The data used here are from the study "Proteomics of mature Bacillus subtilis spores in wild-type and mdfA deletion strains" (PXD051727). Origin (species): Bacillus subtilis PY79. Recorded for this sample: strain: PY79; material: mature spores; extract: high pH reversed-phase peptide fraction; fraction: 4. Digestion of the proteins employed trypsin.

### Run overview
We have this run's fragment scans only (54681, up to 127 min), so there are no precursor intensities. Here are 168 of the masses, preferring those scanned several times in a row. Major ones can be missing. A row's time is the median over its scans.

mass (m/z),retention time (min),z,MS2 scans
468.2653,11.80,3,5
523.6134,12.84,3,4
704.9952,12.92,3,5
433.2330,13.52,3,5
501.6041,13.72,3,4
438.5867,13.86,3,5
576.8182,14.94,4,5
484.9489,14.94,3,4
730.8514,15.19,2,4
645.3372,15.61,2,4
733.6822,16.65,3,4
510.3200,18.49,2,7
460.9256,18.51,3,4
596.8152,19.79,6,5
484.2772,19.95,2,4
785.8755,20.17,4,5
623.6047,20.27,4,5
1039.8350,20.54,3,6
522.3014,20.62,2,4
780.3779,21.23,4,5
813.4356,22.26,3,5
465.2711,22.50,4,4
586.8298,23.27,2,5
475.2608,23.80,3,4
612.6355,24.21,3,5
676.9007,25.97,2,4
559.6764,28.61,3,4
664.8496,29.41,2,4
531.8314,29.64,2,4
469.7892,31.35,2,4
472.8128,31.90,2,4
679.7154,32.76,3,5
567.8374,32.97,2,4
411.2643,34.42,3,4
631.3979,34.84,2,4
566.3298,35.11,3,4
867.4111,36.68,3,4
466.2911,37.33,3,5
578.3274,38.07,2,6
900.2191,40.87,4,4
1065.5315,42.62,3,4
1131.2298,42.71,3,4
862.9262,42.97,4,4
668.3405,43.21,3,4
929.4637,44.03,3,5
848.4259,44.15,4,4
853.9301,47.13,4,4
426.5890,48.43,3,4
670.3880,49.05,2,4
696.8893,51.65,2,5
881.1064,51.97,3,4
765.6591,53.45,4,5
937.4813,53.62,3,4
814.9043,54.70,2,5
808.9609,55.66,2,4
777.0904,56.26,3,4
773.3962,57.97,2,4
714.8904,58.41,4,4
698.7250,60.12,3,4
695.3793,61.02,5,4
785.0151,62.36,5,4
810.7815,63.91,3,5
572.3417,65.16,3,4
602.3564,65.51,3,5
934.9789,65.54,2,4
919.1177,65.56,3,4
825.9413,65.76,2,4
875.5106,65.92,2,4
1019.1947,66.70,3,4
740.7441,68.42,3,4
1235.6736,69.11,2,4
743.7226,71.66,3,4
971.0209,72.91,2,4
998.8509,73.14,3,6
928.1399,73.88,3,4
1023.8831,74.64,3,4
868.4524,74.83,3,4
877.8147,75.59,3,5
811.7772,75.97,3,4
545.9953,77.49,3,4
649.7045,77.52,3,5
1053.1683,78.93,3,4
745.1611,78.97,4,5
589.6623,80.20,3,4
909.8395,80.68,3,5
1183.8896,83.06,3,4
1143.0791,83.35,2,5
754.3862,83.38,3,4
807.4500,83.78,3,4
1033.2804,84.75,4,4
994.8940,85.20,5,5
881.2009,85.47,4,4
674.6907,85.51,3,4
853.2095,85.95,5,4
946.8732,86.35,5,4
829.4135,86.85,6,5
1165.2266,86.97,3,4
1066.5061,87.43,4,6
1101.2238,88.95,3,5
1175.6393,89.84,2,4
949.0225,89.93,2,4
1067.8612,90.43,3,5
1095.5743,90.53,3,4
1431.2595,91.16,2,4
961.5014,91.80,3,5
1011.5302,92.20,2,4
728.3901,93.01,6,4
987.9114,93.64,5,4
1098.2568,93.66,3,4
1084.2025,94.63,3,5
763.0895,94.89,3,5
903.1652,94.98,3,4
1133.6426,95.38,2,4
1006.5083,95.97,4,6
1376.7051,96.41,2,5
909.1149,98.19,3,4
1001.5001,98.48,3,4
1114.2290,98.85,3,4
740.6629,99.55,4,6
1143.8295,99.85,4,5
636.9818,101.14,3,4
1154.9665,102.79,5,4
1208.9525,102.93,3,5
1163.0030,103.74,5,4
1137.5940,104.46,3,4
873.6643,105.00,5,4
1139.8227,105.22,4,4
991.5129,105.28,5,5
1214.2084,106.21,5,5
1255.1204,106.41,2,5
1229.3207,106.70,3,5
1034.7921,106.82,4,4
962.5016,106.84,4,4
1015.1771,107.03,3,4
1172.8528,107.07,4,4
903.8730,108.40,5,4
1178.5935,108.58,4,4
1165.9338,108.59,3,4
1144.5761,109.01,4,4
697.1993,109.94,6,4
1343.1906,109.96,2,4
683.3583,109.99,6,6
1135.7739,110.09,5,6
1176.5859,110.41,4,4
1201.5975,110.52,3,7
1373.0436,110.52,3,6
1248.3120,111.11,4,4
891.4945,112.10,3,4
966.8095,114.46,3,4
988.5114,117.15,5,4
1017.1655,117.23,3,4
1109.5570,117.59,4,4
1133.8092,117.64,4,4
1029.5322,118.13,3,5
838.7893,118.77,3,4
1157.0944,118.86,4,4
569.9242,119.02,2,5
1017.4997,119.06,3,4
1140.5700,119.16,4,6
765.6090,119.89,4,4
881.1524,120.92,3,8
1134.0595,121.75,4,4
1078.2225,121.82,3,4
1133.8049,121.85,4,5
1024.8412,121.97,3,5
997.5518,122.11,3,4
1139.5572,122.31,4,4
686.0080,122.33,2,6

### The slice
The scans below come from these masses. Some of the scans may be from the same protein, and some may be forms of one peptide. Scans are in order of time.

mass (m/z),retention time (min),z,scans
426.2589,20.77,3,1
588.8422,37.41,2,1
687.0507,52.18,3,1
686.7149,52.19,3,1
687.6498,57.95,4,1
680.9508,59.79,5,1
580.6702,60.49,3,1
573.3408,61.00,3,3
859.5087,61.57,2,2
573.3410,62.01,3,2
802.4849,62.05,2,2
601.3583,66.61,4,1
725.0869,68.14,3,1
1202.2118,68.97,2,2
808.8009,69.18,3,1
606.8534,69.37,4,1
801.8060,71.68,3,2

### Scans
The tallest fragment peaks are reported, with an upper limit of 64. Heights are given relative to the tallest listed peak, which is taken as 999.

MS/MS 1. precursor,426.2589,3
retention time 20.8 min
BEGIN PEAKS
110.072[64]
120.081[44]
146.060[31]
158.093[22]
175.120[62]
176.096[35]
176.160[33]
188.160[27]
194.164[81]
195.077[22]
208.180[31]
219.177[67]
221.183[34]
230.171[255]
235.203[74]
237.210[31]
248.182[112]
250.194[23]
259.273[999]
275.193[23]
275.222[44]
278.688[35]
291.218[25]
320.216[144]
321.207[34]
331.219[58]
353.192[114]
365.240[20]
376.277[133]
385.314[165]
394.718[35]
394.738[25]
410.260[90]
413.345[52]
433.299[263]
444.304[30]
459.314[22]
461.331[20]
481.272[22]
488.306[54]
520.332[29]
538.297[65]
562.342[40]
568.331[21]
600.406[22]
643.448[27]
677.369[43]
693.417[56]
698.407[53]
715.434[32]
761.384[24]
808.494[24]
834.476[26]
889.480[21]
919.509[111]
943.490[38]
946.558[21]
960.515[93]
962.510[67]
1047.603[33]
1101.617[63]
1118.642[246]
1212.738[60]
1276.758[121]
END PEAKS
What it could be:
1. [TMT6plex]-TLRDEGK[TMT6plex] (0.90)
Protein: General stress protein Ctc (ctc, P14194)
Marked peaks:
ion	m/z
y1	376.28
y2	433.30
y3	562.34
y4	677.37
y6	946.56
b1	331.22
b2	444.30
b3	600.41
b4	715.43
b4-NH3	698.41
cleaved tag	230.17

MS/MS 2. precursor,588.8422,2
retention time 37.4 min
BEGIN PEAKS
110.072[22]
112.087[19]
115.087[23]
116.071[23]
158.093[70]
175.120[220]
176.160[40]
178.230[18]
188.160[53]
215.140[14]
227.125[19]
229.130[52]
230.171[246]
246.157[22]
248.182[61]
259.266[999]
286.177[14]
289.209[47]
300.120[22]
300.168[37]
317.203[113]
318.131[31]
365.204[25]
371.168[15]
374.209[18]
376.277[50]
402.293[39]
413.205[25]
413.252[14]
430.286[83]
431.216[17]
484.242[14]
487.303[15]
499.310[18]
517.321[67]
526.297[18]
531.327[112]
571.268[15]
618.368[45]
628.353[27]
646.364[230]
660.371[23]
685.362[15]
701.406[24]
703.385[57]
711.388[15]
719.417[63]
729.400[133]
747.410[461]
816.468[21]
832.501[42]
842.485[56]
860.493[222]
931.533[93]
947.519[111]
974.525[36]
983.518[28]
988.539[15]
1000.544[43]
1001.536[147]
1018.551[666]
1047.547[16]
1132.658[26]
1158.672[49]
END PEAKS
What it could be:
1. [TMT6plex]-SISETLAAR (0.99)
Protein: Uncharacterized oxidoreductase YmfI (ymfI, O31767)
Marked peaks:
ion	m/z
y1	175.12
y2	246.16
y5	531.33
y6	660.37
b1	317.20
b2	430.29
b3	517.32
b4	646.36
b5	747.41
b6	860.49
b7	931.53
y1-NH3	158.09
y2-NH3	229.13
y3-NH3	300.17
y4-NH3	413.25
b3-H2O	499.31
b4-H2O	628.35
b5-H2O	729.40
b6-H2O	842.49
a1	289.21
a2	402.29
a4	618.37
a5	719.42
a6	832.50
int. TL	215.14
int. TLA	286.18
int. SET-H2O	300.12
int. SET	318.13
int. ISET	431.22
imm R-NH3	112.09
cleaved tag	230.17

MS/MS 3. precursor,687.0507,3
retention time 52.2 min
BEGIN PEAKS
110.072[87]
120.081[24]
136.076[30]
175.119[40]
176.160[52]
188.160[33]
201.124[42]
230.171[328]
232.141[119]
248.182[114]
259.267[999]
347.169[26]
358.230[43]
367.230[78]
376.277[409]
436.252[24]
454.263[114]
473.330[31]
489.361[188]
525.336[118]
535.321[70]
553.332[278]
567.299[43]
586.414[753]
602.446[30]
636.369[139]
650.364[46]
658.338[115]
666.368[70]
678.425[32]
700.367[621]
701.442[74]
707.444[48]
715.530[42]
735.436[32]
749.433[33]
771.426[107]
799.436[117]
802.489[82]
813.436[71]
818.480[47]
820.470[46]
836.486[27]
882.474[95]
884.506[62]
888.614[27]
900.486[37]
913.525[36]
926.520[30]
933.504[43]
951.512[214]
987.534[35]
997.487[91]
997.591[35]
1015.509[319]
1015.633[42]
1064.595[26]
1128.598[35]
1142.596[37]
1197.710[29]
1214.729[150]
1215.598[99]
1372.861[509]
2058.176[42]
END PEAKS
What it could be:
1. [TMT6plex]-HSVM[Oxidation]VTDLQTDPLK[TMT6plex] as its M+1 isotope (0.99)
Protein: General stress protein Ctc (ctc, P14194)
Marked peaks:
ion	m/z
y1	376.28
y2	489.36
y3	586.41
y4	701.44
y5	802.49
b1	367.23
b2	454.26
b3	553.33
b4	700.37
b5	799.44
b6	900.49
b7	1015.51
b8	1128.60
y6-NH3	913.53
b2-H2O	436.25
b3-H2O	535.32
b4-CH4SO	636.37
b5-CH4SO	735.44
b6-CH4SO	836.49
b6-H2O	882.47
b7-CH4SO	951.51
b8-CH4SO	1064.60
a3	525.34
int. VT	201.12
imm H	110.07
cleaved tag	230.17

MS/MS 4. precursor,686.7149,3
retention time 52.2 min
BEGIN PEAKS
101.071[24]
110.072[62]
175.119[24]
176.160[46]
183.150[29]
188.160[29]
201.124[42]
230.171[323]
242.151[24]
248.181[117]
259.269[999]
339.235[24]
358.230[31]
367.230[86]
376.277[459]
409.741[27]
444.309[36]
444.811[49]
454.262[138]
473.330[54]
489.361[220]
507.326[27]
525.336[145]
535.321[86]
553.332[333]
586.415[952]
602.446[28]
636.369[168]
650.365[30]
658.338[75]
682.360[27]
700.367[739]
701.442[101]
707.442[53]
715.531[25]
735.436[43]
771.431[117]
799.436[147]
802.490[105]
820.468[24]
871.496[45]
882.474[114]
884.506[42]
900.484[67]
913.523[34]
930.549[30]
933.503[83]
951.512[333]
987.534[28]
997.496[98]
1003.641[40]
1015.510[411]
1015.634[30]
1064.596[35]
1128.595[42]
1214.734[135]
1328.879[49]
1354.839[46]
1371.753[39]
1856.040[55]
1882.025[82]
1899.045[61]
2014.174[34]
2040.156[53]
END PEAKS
What it could be:
1. [TMT6plex]-HSVM[Oxidation]VTDLQTDPLK[TMT6plex] (0.99)
Protein: General stress protein Ctc (ctc, P14194)
Marked peaks:
ion	m/z
y1	376.28
y2	489.36
y3	586.42
y4	701.44
y5	802.49
y6	930.55
b1	367.23
b2	454.26
b3	553.33
b4	700.37
b5	799.44
b6	900.48
b7	1015.51
b8	1128.60
y6-NH3	913.52
b3-H2O	535.32
b4-CH4SO	636.37
b4-H2O	682.36
b5-CH4SO	735.44
b6-H2O	882.47
b7-CH4SO	951.51
b7-H2O	997.50
b8-CH4SO	1064.60
a1	339.24
a3	525.34
int. VT	201.12
int. LQ	242.15
imm Q	101.07
imm H	110.07
cleaved tag	230.17

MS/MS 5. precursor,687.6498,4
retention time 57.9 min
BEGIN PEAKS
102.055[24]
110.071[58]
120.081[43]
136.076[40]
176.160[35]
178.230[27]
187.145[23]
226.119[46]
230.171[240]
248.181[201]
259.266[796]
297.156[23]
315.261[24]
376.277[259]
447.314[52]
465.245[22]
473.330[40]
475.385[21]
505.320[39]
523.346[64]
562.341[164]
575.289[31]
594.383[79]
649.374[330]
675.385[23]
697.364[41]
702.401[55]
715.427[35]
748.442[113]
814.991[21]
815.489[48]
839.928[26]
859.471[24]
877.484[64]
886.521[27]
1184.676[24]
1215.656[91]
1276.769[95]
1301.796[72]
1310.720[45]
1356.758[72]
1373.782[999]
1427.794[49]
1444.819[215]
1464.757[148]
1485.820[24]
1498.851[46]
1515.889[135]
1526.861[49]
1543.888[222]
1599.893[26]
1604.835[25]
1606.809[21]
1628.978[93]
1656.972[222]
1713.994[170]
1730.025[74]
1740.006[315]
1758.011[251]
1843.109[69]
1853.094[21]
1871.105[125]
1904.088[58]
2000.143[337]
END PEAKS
What it could be:
1. [TMT6plex]-TLRDEGK[TMT6plex]N[Deamidated]AVITLEVSGEK[TMT6plex] (0.95)
Protein: General stress protein Ctc (ctc, P14194)
Marked peaks:
ion	m/z
y1	376.28
y2	505.32
y3	562.34
y4	649.37
y5	748.44
y6	877.48
b4	715.43
b8	1373.78
b9	1444.82
b10	1543.89
b11	1656.97
b12	1758.01
b13	1871.11
b14	2000.14
y6-H2O	859.47
b8-NH3	1356.76
b9-NH3	1427.79
b10-NH3	1526.86
b12-H2O	1740.01
b13-H2O	1853.09
a10	1515.89
a11	1628.98
a12	1730.03
a13	1843.11
imm E	102.06
cleaved tag	230.17

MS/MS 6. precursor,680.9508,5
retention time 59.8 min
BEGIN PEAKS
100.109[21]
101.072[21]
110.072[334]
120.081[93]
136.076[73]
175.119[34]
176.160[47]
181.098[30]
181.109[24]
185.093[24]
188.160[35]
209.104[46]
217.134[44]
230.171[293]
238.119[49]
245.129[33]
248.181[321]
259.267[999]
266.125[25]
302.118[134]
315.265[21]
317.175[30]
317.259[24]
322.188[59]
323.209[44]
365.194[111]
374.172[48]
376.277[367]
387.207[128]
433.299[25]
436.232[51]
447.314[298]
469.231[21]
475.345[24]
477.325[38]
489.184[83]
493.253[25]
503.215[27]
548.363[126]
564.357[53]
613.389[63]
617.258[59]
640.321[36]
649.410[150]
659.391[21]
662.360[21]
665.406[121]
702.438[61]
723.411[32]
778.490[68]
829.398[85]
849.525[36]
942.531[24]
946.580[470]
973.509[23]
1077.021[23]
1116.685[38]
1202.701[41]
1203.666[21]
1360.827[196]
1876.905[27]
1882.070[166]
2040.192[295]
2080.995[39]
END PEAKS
What it could be: no peptide assigned

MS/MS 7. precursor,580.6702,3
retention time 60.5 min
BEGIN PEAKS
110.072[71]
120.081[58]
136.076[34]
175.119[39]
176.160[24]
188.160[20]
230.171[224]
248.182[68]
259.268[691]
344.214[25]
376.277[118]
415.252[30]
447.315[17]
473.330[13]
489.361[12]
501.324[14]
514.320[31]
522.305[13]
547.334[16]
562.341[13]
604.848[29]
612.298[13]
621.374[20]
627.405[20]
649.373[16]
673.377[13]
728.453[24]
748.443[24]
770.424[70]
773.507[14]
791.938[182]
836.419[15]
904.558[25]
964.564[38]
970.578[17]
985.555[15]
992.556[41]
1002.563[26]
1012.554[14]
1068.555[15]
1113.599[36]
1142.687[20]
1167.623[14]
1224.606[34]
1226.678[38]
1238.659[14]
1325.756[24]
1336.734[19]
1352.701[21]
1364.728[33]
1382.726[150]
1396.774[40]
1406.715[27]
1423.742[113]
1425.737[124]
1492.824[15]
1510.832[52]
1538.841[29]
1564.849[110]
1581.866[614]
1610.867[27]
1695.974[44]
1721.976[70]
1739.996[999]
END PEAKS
What it could be:
1. [TMT6plex]-NAVITLEVSGEK[TMT6plex] with a sodium ion in place of a proton (+21.982 Da) (unlocalised) (0.40)
2. other (0.60)
Protein: General stress protein Ctc (ctc, P14194), if the peptide is right
Marked peaks:
ion	m/z
y1	376.28
y3	562.34
y4	649.37
y5	748.44
y7	1012.55
y8	1113.60
y9	1226.68
y10	1325.76
b1	344.21
b2	415.25
b3	514.32
b4	627.41
b5	728.45
b7	992.56
b11	1364.73
a7	964.56
a11	1336.73
precursor	1740.00
cleaved tag	230.17

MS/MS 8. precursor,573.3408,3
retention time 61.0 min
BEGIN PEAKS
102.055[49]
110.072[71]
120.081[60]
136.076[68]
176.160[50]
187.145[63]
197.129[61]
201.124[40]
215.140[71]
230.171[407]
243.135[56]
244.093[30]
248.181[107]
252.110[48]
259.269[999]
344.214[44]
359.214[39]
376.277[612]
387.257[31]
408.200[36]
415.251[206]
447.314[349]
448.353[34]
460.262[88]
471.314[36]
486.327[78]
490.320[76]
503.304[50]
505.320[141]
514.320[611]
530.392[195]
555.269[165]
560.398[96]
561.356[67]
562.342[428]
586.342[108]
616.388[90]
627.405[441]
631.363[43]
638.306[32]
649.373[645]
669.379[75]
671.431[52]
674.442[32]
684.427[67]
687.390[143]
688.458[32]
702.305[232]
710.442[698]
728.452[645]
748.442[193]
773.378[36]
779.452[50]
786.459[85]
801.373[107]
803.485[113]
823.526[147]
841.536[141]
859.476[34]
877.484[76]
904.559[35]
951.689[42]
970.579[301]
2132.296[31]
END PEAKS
Compared with scan 5, the neutral mass is about 1029.57 Da lighter. Recurring here: that scan's y1, y2, y3, y4, y5 and y6. Shifted by that mass: that scan's b8 to 344.21 (b1 here), b9 to 415.25 (b2 here), b10 to 514.32 (b3 here), b11 to 627.41 (b4 here), b12 to 728.45 (b5 here).
What it could be:
1. [TMT6plex]-NAVITLEVSGEK[TMT6plex] (0.99)
Protein: General stress protein Ctc (ctc, P14194)
Marked peaks:
ion	m/z
y1	376.28
y2	505.32
y3	562.34
y4	649.37
y5	748.44
y6	877.48
b1	344.21
b2	415.25
b3	514.32
b4	627.41
b5	728.45
b6	841.54
b7	970.58
y4-H2O	631.36
y6-H2O	859.48
b5-H2O	710.44
b6-H2O	823.53
a2	387.26
a3	486.33
int. IT-CO	187.15
int. IT-H2O	197.13
int. IT	215.14
int. LE	243.14
imm E	102.06
cleaved tag	230.17

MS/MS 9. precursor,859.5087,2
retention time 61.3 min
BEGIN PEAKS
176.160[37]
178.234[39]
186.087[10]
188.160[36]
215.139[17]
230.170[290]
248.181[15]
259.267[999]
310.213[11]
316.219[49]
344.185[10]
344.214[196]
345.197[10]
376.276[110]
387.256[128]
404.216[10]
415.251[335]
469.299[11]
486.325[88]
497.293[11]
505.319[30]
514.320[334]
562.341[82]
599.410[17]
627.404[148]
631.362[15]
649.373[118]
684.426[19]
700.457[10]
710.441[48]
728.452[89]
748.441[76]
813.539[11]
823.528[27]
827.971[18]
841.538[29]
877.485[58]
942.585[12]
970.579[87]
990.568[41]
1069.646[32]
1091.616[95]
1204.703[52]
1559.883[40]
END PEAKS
The same neutral mass as scan 8, in a different charge state and at about the same time. Recurring here: scan 8's b6, b7, y1, y2, y3, y4, y5 and y6.
What it could be:
1. [TMT6plex]-NAVITLEVSGEK[TMT6plex] (0.99)
Protein: General stress protein Ctc (ctc, P14194)
Marked peaks:
ion	m/z
y1	376.28
y2	505.32
y3	562.34
y4	649.37
y5	748.44
y6	877.49
y7	990.57
y8	1091.62
y9	1204.70
b1	344.21
b2	415.25
b3	514.32
b4	627.40
b5	728.45
b6	841.54
b7	970.58
b8	1069.65
y4-H2O	631.36
b3-NH3	497.29
b5-H2O	710.44
b6-H2O	823.53
a1	316.22
a2	387.26
a3	486.33
a4	599.41
a5	700.46
a6	813.54
a7	942.59
int. IT	215.14
int. TLE	344.19
cleaved tag	230.17

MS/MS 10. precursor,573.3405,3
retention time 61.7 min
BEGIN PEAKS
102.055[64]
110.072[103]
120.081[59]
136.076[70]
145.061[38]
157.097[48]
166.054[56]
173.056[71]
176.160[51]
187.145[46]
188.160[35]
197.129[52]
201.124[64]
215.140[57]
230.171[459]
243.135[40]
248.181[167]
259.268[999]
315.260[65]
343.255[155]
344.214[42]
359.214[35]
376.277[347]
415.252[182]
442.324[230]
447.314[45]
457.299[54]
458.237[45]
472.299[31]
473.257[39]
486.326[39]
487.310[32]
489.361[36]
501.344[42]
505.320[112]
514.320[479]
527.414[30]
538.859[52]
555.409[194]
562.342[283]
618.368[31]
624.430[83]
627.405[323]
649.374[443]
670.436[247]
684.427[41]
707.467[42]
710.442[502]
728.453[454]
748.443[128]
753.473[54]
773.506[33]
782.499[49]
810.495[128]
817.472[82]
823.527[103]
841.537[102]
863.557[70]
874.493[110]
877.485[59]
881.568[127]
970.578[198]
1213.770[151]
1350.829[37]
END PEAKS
Same precursor as scan 8. The peaks in common include scan 8's b6, b7, y1, y2, y3, y4, y5 and y6.
What it could be:
1. [TMT6plex]-NAVITLEVSGEK[TMT6plex] (0.99)
Protein: General stress protein Ctc (ctc, P14194)
Marked peaks:
ion	m/z
y1	376.28
y2	505.32
y3	562.34
y4	649.37
y5	748.44
y6	877.49
b1	344.21
b2	415.25
b3	514.32
b4	627.41
b5	728.45
b6	841.54
b7	970.58
y2-H2O	487.31
b5-H2O	710.44
b6-H2O	823.53
a3	486.33
int. SG	145.06
int. IT-CO	187.15
int. IT-H2O	197.13
int. IT	215.14
int. LE	243.14
imm E	102.06
cleaved tag	230.17

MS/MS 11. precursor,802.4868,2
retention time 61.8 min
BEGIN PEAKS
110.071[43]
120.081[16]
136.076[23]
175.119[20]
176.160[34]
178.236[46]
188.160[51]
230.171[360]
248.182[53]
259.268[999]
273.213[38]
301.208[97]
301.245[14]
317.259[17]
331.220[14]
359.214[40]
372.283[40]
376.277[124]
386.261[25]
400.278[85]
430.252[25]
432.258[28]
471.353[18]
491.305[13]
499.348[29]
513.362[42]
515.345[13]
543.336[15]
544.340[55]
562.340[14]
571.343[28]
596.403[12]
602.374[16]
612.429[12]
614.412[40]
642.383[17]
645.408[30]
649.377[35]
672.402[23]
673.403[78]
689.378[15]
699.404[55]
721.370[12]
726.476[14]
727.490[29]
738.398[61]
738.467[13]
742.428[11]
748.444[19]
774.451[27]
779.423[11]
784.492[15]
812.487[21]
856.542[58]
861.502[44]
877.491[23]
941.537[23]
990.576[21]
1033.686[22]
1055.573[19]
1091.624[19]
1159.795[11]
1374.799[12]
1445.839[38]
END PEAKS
Relative to scan 10, this peptide measures about 114.04 Da lighter. The peaks in common include scan 10's y1, y3, y4, y5 and y6. Moved by the same mass: scan 10's b2 to 301.21 (b1 here), b3 to 400.28 (b2 here), b4 to 513.36 (b3 here), b5 to 614.41 (b4 here), b6 to 727.49 (b5 here).
What it could be:
1. [TMT6plex]-AVITLEVSGEK[TMT6plex] (0.99)
Protein: General stress protein Ctc (ctc, P14194)
Marked peaks:
ion	m/z
y1	376.28
y3	562.34
y4	649.38
y5	748.44
y6	877.49
y7	990.58
y8	1091.62
b1	301.21
b2	400.28
b3	513.36
b4	614.41
b5	727.49
b6	856.54
b4-H2O	596.40
a1	273.21
a2	372.28
cleaved tag	230.17

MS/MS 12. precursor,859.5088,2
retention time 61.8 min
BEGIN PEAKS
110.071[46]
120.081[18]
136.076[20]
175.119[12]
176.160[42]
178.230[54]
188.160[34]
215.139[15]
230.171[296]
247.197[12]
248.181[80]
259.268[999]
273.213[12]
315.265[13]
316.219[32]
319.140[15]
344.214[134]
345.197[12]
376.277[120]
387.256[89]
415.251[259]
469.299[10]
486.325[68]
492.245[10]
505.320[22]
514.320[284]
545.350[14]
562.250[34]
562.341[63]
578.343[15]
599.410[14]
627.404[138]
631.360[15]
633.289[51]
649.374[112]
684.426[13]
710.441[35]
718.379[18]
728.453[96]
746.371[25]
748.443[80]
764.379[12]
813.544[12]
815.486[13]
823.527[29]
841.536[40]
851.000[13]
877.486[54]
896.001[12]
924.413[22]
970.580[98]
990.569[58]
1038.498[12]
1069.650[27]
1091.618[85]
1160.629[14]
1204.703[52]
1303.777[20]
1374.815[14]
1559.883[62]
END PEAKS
Same precursor as scan 9. Shared peaks include scan 9's y2, y3, y4, y5, y6, y7, y8 and y9.
What it could be:
1. [TMT6plex]-NAVITLEVSGEK[TMT6plex] (0.99)
Protein: General stress protein Ctc (ctc, P14194)
Marked peaks:
ion	m/z
y1	376.28
y2	505.32
y3	562.34
y4	649.37
y5	748.44
y6	877.49
y7	990.57
y8	1091.62
y9	1204.70
y10	1303.78
y11	1374.82
b1	344.21
b2	415.25
b3	514.32
b4	627.40
b5	728.45
b6	841.54
b7	970.58
b8	1069.65
y4-H2O	631.36
b5-H2O	710.44
b6-H2O	823.53
a1	316.22
a2	387.26
a3	486.33
a4	599.41
a6	813.54
precursor-NH3++	851.00
int. IT	215.14
cleaved tag	230.17

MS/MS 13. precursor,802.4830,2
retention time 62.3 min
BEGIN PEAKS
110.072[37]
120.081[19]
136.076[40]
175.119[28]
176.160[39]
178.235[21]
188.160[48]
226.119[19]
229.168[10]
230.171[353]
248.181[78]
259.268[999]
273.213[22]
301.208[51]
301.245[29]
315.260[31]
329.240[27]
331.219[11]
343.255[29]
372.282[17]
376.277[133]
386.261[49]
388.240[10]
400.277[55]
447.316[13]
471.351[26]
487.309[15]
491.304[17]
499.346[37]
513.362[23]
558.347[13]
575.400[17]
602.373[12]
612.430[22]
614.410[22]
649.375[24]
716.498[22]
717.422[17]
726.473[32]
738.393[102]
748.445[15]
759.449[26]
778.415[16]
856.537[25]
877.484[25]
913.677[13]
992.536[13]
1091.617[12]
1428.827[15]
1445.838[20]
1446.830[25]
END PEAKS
The same precursor as scan 11. The peaks in common include that scan's b3, b4, b6, y1, y4, y5, y6 and y8.
What it could be:
1. [TMT6plex]-AVITLEVSGEK[TMT6plex] (0.99)
Protein: General stress protein Ctc (ctc, P14194)
Marked peaks:
ion	m/z
y1	376.28
y4	649.38
y5	748.45
y6	877.48
y8	1091.62
b1	301.21
b2	400.28
b3	513.36
b4	614.41
b6	856.54
y2-H2O	487.31
a1	273.21
a2	372.28
cleaved tag	230.17

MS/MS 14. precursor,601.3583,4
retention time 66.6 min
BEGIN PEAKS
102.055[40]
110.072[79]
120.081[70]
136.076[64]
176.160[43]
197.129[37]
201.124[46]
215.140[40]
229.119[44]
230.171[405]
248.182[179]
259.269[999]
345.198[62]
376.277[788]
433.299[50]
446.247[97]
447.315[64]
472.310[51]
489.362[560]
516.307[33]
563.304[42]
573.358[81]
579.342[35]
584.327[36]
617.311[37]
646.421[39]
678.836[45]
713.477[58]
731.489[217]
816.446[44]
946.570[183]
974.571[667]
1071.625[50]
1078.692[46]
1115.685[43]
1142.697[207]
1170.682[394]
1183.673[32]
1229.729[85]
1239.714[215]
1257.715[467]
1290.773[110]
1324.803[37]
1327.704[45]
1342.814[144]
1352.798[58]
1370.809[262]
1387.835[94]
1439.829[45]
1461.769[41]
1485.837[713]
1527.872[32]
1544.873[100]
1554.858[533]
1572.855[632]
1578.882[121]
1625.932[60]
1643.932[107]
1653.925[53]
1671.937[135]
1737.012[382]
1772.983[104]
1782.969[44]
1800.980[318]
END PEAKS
What it could be:
1. [TMT6plex]-DTGNK[TMT6plex]PVSLDSVELIK[TMT6plex] (0.99)
Protein: General stress protein Ctc (ctc, P14194)
Marked peaks:
ion	m/z
y1	376.28
y2	489.36
y4	731.49
y8++	573.36
b1	345.20
b2	446.25
b4	617.31
b5	974.57
b6	1071.63
b7	1170.68
b8	1257.72
b9	1370.81
b10	1485.84
b12	1671.94
b13	1800.98
y4-H2O	713.48
b8-H2O	1239.71
b9-H2O	1352.80
b11-H2O	1554.86
b12-H2O	1653.93
b13-H2O	1782.97
a5	946.57
a7	1142.70
a8	1229.73
a9	1342.81
a13	1772.98
int. PV	197.13
int. SL	201.12
int. LD	229.12
int. NK[TMT6plex]	472.31
imm E	102.06
cleaved tag	230.17

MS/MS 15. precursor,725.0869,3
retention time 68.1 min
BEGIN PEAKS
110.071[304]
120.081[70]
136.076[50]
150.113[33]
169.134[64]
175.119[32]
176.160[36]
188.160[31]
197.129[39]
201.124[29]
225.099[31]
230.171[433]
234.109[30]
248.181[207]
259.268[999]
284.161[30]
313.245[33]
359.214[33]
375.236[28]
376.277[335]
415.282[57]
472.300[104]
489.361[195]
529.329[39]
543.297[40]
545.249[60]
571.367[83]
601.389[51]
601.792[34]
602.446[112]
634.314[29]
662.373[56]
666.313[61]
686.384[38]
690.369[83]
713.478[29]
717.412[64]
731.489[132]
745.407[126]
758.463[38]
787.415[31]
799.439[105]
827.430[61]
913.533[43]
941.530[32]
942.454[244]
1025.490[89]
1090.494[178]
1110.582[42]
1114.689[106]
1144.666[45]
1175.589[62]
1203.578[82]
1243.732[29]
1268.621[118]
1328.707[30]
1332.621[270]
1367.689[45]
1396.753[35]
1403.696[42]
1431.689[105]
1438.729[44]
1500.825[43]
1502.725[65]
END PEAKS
Compared with scan 14, the neutral mass is about 229.17 Da lighter. Recurring here: that scan's y1, y2 and y4. Moved by the same mass: scan 14's b5 to 745.41, b7 to 941.53.
What it could be:
1. DTGNK[TMT6plex]PVSLDSVELIK[TMT6plex] (0.90)
Protein: General stress protein Ctc (ctc, P14194)
Marked peaks:
ion	m/z
y1	376.28
y2	489.36
y3	602.45
y4	731.49
b5	745.41
b7	941.53
y4-H2O	713.48
a5	717.41
a7	913.53
cleaved tag	230.17

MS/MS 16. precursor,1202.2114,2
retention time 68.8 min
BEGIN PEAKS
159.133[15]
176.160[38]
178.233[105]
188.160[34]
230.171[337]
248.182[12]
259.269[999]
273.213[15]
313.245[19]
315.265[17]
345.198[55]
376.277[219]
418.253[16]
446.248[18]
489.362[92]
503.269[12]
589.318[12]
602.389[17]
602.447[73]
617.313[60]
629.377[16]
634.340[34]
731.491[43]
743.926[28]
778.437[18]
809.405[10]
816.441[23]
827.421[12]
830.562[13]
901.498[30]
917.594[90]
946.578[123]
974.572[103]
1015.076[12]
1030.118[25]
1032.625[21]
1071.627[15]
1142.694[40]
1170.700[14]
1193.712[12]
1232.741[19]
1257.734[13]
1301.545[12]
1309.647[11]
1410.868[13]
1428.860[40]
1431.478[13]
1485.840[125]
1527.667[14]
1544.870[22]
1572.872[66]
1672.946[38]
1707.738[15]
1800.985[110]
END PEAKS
What it could be:
1. [TMT6plex]-DTGNK[TMT6plex]PVSLDSVELIK[TMT6plex] as its M+1 isotope (0.99)
Protein: General stress protein Ctc (ctc, P14194)
Marked peaks:
ion	m/z
y1	376.28
y2	489.36
y3	602.45
y4	731.49
y5	830.56
y6	917.59
y7	1032.63
y9	1232.74
y11	1428.86
b1	345.20
b2	446.25
b3	503.27
b4	617.31
b5	974.57
b6	1071.63
b7	1170.70
b8	1257.73
b10	1485.84
b11	1572.87
b13	1800.99
a2	418.25
a4	589.32
a5	946.58
a7	1142.69
a11	1544.87
cleaved tag	230.17

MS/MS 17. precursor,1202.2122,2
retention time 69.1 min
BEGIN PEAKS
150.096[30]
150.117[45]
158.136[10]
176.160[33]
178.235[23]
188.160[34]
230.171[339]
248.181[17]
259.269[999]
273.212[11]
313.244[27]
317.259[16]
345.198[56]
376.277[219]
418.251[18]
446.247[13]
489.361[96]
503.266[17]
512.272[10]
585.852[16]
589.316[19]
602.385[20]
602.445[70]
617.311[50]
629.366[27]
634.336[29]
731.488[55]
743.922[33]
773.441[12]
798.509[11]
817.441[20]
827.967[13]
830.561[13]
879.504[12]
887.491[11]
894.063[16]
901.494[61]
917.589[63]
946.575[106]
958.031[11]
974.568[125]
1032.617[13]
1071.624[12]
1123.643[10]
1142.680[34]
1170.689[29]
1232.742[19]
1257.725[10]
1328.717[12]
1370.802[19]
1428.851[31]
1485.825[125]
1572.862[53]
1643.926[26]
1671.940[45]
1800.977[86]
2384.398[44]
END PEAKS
What it could be:
1. [TMT6plex]-DTGNK[TMT6plex]PVSLDSVELIK[TMT6plex] as its M+1 isotope (0.99)
Protein: General stress protein Ctc (ctc, P14194)
Marked peaks:
ion	m/z
y1	376.28
y2	489.36
y3	602.45
y4	731.49
y5	830.56
y6	917.59
y7	1032.62
y9	1232.74
y11	1428.85
b1	345.20
b2	446.25
b3	503.27
b4	617.31
b5	974.57
b6	1071.62
b7	1170.69
b8	1257.73
b8++	629.37
b9	1370.80
b10	1485.83
b11	1572.86
b12	1671.94
b13	1800.98
a2	418.25
a4	589.32
a5	946.58
int. PVSLD	512.27
cleaved tag	230.17

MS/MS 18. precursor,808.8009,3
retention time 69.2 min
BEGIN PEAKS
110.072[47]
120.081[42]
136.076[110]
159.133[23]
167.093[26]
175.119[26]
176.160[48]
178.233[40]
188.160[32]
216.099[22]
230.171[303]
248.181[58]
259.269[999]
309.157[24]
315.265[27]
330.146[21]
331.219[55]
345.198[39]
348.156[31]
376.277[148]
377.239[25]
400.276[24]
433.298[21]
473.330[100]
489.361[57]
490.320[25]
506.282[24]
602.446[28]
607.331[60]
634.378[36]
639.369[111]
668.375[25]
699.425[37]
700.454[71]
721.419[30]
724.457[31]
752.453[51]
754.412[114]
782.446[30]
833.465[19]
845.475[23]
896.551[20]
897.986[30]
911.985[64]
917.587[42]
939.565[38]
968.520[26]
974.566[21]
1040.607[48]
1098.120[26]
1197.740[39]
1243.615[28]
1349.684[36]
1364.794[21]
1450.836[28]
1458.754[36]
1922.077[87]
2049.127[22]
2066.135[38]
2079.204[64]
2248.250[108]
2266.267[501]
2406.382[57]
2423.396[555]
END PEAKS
What it could be:
1. [TMT6plex]-DTGNK[TMT6plex]PVSLDSVELIK[TMT6plex] + a sodium ion in place of a proton (+21.982 Da) (site open) (0.40)
2. other (0.60)
Protein: General stress protein Ctc (ctc, P14194), if the peptide is right
Marked peaks:
ion	m/z
y1	376.28
y2	489.36
y3	602.45
y6	917.59
y11	1450.84
y15++	1040.61
b1	345.20
b5	974.57
b10++	754.41
b13++	911.99
b14++	968.52
b15	2049.13
cleaved tag	230.17

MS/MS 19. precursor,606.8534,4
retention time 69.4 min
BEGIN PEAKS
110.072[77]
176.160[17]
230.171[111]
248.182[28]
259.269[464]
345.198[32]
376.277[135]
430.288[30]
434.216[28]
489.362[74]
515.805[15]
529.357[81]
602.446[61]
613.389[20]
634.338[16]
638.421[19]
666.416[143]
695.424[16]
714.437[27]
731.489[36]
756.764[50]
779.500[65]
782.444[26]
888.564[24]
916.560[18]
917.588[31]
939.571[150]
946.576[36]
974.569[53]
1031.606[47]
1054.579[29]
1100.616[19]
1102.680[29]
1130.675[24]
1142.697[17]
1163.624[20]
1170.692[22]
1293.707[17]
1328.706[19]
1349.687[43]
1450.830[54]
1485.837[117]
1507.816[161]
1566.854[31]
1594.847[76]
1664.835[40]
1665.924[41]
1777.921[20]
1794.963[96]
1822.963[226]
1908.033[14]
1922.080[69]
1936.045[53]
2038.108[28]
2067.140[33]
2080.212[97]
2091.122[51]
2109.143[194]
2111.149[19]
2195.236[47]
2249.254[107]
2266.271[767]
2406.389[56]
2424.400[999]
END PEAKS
Against scan 14, this peptide measures about 21.98 Da heavier. Recurring here: that scan's b1, b5, b7, y1, y2 and y4. Shifted by that mass: that scan's b10 to 1507.82, b13 to 1822.96.
What it could be:
1. [TMT6plex]-DTGNK[TMT6plex]PVSLDSVELIK[TMT6plex] plus a sodium ion in place of a proton (+21.982 Da), site not determined (0.90)
Protein: General stress protein Ctc (ctc, P14194)
Marked peaks:
ion	m/z
y1	376.28
y2	489.36
y3	602.45
y4	731.49
y6	917.59
y11	1450.83
y15	2080.21
b1	345.20
b5	974.57
b7	1170.69
b10	1507.82
b11	1594.85
b13	1822.96
b14	1936.05
y15-H2O++	1031.61
a5	946.58
a7	1142.70
a11	1566.85
a13	1794.96
precursor	2424.40
cleaved tag	230.17

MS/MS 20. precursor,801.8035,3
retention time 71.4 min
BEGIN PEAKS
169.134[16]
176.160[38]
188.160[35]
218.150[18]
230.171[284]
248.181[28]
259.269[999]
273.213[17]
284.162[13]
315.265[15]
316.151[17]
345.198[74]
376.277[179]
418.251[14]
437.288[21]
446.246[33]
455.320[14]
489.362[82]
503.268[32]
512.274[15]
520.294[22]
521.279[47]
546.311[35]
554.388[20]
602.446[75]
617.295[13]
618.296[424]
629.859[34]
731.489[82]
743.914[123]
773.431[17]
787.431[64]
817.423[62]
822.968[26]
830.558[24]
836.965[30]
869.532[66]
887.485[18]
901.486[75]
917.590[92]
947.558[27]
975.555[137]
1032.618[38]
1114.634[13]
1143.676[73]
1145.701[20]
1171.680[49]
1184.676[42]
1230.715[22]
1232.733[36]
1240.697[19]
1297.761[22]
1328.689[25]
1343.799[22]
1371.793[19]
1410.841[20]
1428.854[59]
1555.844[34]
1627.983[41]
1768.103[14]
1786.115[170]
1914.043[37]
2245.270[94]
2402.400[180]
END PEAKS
Against scan 14, this peptide measures about 0.98 Da heavier. The peaks in common include that scan's b1, b2, y1, y2 and y4. Shifted by that mass: scan 14's b4 to 618.30, b5 to 975.56, b7 to 1171.68, b9 to 1371.79.
What it could be:
1. [TMT6plex]-DTGN[Deamidated]K[TMT6plex]PVSLDSVELIK[TMT6plex] (0.99)
Protein: General stress protein Ctc (ctc, P14194)
Marked peaks:
ion	m/z
y1	376.28
y2	489.36
y3	602.45
y4	731.49
y5	830.56
y6	917.59
y7	1032.62
y8	1145.70
y9	1232.73
y11	1428.85
y12	1786.12
b1	345.20
b2	446.25
b3	503.27
b4	618.30
b5	975.56
b7	1171.68
b8++	629.86
b9	1371.79
b10++	743.91
b11++	787.43
b12++	836.97
b13++	901.49
y11-H2O	1410.84
y12-H2O	1768.10
b8-H2O	1240.70
b11-H2O	1555.84
a2	418.25
a5	947.56
a7	1143.68
a9	1343.80
int. PVS	284.16
int. SLD	316.15
int. K[TMT6plex]P	455.32
int. PVSLD	512.27
int. K[TMT6plex]PV	554.39
cleaved tag	230.17

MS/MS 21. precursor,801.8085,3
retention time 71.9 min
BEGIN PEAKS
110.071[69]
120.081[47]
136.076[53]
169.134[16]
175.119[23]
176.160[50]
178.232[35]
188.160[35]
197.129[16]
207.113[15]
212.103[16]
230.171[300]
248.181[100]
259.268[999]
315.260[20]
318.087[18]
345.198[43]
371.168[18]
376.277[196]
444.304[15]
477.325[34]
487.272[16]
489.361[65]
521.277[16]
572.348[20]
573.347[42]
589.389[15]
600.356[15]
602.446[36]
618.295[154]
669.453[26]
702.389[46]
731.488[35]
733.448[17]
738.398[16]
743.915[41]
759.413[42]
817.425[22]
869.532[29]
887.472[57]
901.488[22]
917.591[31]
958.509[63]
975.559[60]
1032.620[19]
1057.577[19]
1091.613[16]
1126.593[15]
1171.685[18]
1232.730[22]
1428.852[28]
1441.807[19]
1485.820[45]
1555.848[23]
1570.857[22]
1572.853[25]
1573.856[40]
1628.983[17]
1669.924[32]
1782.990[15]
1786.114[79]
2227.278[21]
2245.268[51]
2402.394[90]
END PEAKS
Same precursor as scan 20. Recurring here: that scan's y2, y3, y4, y6, y7, y9, y11 and y12.
What it could be:
1. [TMT6plex]-DTGN[Deamidated]K[TMT6plex]PVSLDSVELIK[TMT6plex] (0.98)
Protein: General stress protein Ctc (ctc, P14194)
Marked peaks:
ion	m/z
y1	376.28
y2	489.36
y3	602.45
y4	731.49
y6	917.59
y7	1032.62
y8++	573.35
y9	1232.73
y11	1428.85
y12	1786.11
b1	345.20
b4	618.30
b5	975.56
b7	1171.69
b10++	743.92
b11	1573.86
b13++	901.49
b11-H2O	1555.85
cleaved tag	230.17

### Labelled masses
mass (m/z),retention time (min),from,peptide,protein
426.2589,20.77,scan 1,[TMT6plex]-TLRDEGK[TMT6plex],ctc
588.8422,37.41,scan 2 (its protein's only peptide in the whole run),[TMT6plex]-SISETLAAR,ymfI (rests on one peptide)
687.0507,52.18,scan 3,[TMT6plex]-HSVM[Oxidation]VTDLQTDPLK[TMT6plex] as its M+1 isotope,ctc
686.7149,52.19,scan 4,[TMT6plex]-HSVM[Oxidation]VTDLQTDPLK[TMT6plex],ctc
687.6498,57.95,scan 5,[TMT6plex]-TLRDEGK[TMT6plex]N[Deamidated]AVITLEVSGEK[TMT6plex],ctc
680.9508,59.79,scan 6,unknown,-
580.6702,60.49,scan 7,"[TMT6plex]-NAVITLEVSGEK[TMT6plex] and a sodium ion in place of a proton (+21.982 Da), position not fixed by the fragments (only a guess)","ctc, if the peptide is right"
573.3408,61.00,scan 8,[TMT6plex]-NAVITLEVSGEK[TMT6plex],ctc
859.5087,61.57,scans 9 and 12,[TMT6plex]-NAVITLEVSGEK[TMT6plex],ctc
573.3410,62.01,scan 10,[TMT6plex]-NAVITLEVSGEK[TMT6plex],ctc
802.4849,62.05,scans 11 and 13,[TMT6plex]-AVITLEVSGEK[TMT6plex],ctc
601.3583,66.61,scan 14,[TMT6plex]-DTGNK[TMT6plex]PVSLDSVELIK[TMT6plex],ctc
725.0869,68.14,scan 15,DTGNK[TMT6plex]PVSLDSVELIK[TMT6plex],ctc
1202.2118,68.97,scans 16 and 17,[TMT6plex]-DTGNK[TMT6plex]PVSLDSVELIK[TMT6plex] as its M+1 isotope,ctc
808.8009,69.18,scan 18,[TMT6plex]-DTGNK[TMT6plex]PVSLDSVELIK[TMT6plex] with a sodium ion in place of a proton (+21.982 Da); the site is not settled (only a guess),"ctc, if the peptide is right"
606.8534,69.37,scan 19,"[TMT6plex]-DTGNK[TMT6plex]PVSLDSVELIK[TMT6plex] and a sodium ion in place of a proton (+21.982 Da), position not fixed by the fragments",ctc
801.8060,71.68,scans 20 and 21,[TMT6plex]-DTGN[Deamidated]K[TMT6plex]PVSLDSVELIK[TMT6plex],ctc

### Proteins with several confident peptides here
- Scans 1, 3, 4, 5, 8, 9, 10, 11, 12, 13, 14, 15, 16, 17, 19, 20 and 21: 6 peptides of General stress protein Ctc (ctc, P14194). These scans cover residues 34-82 of its 204 residues. Scans 7 and 18 may belong here too.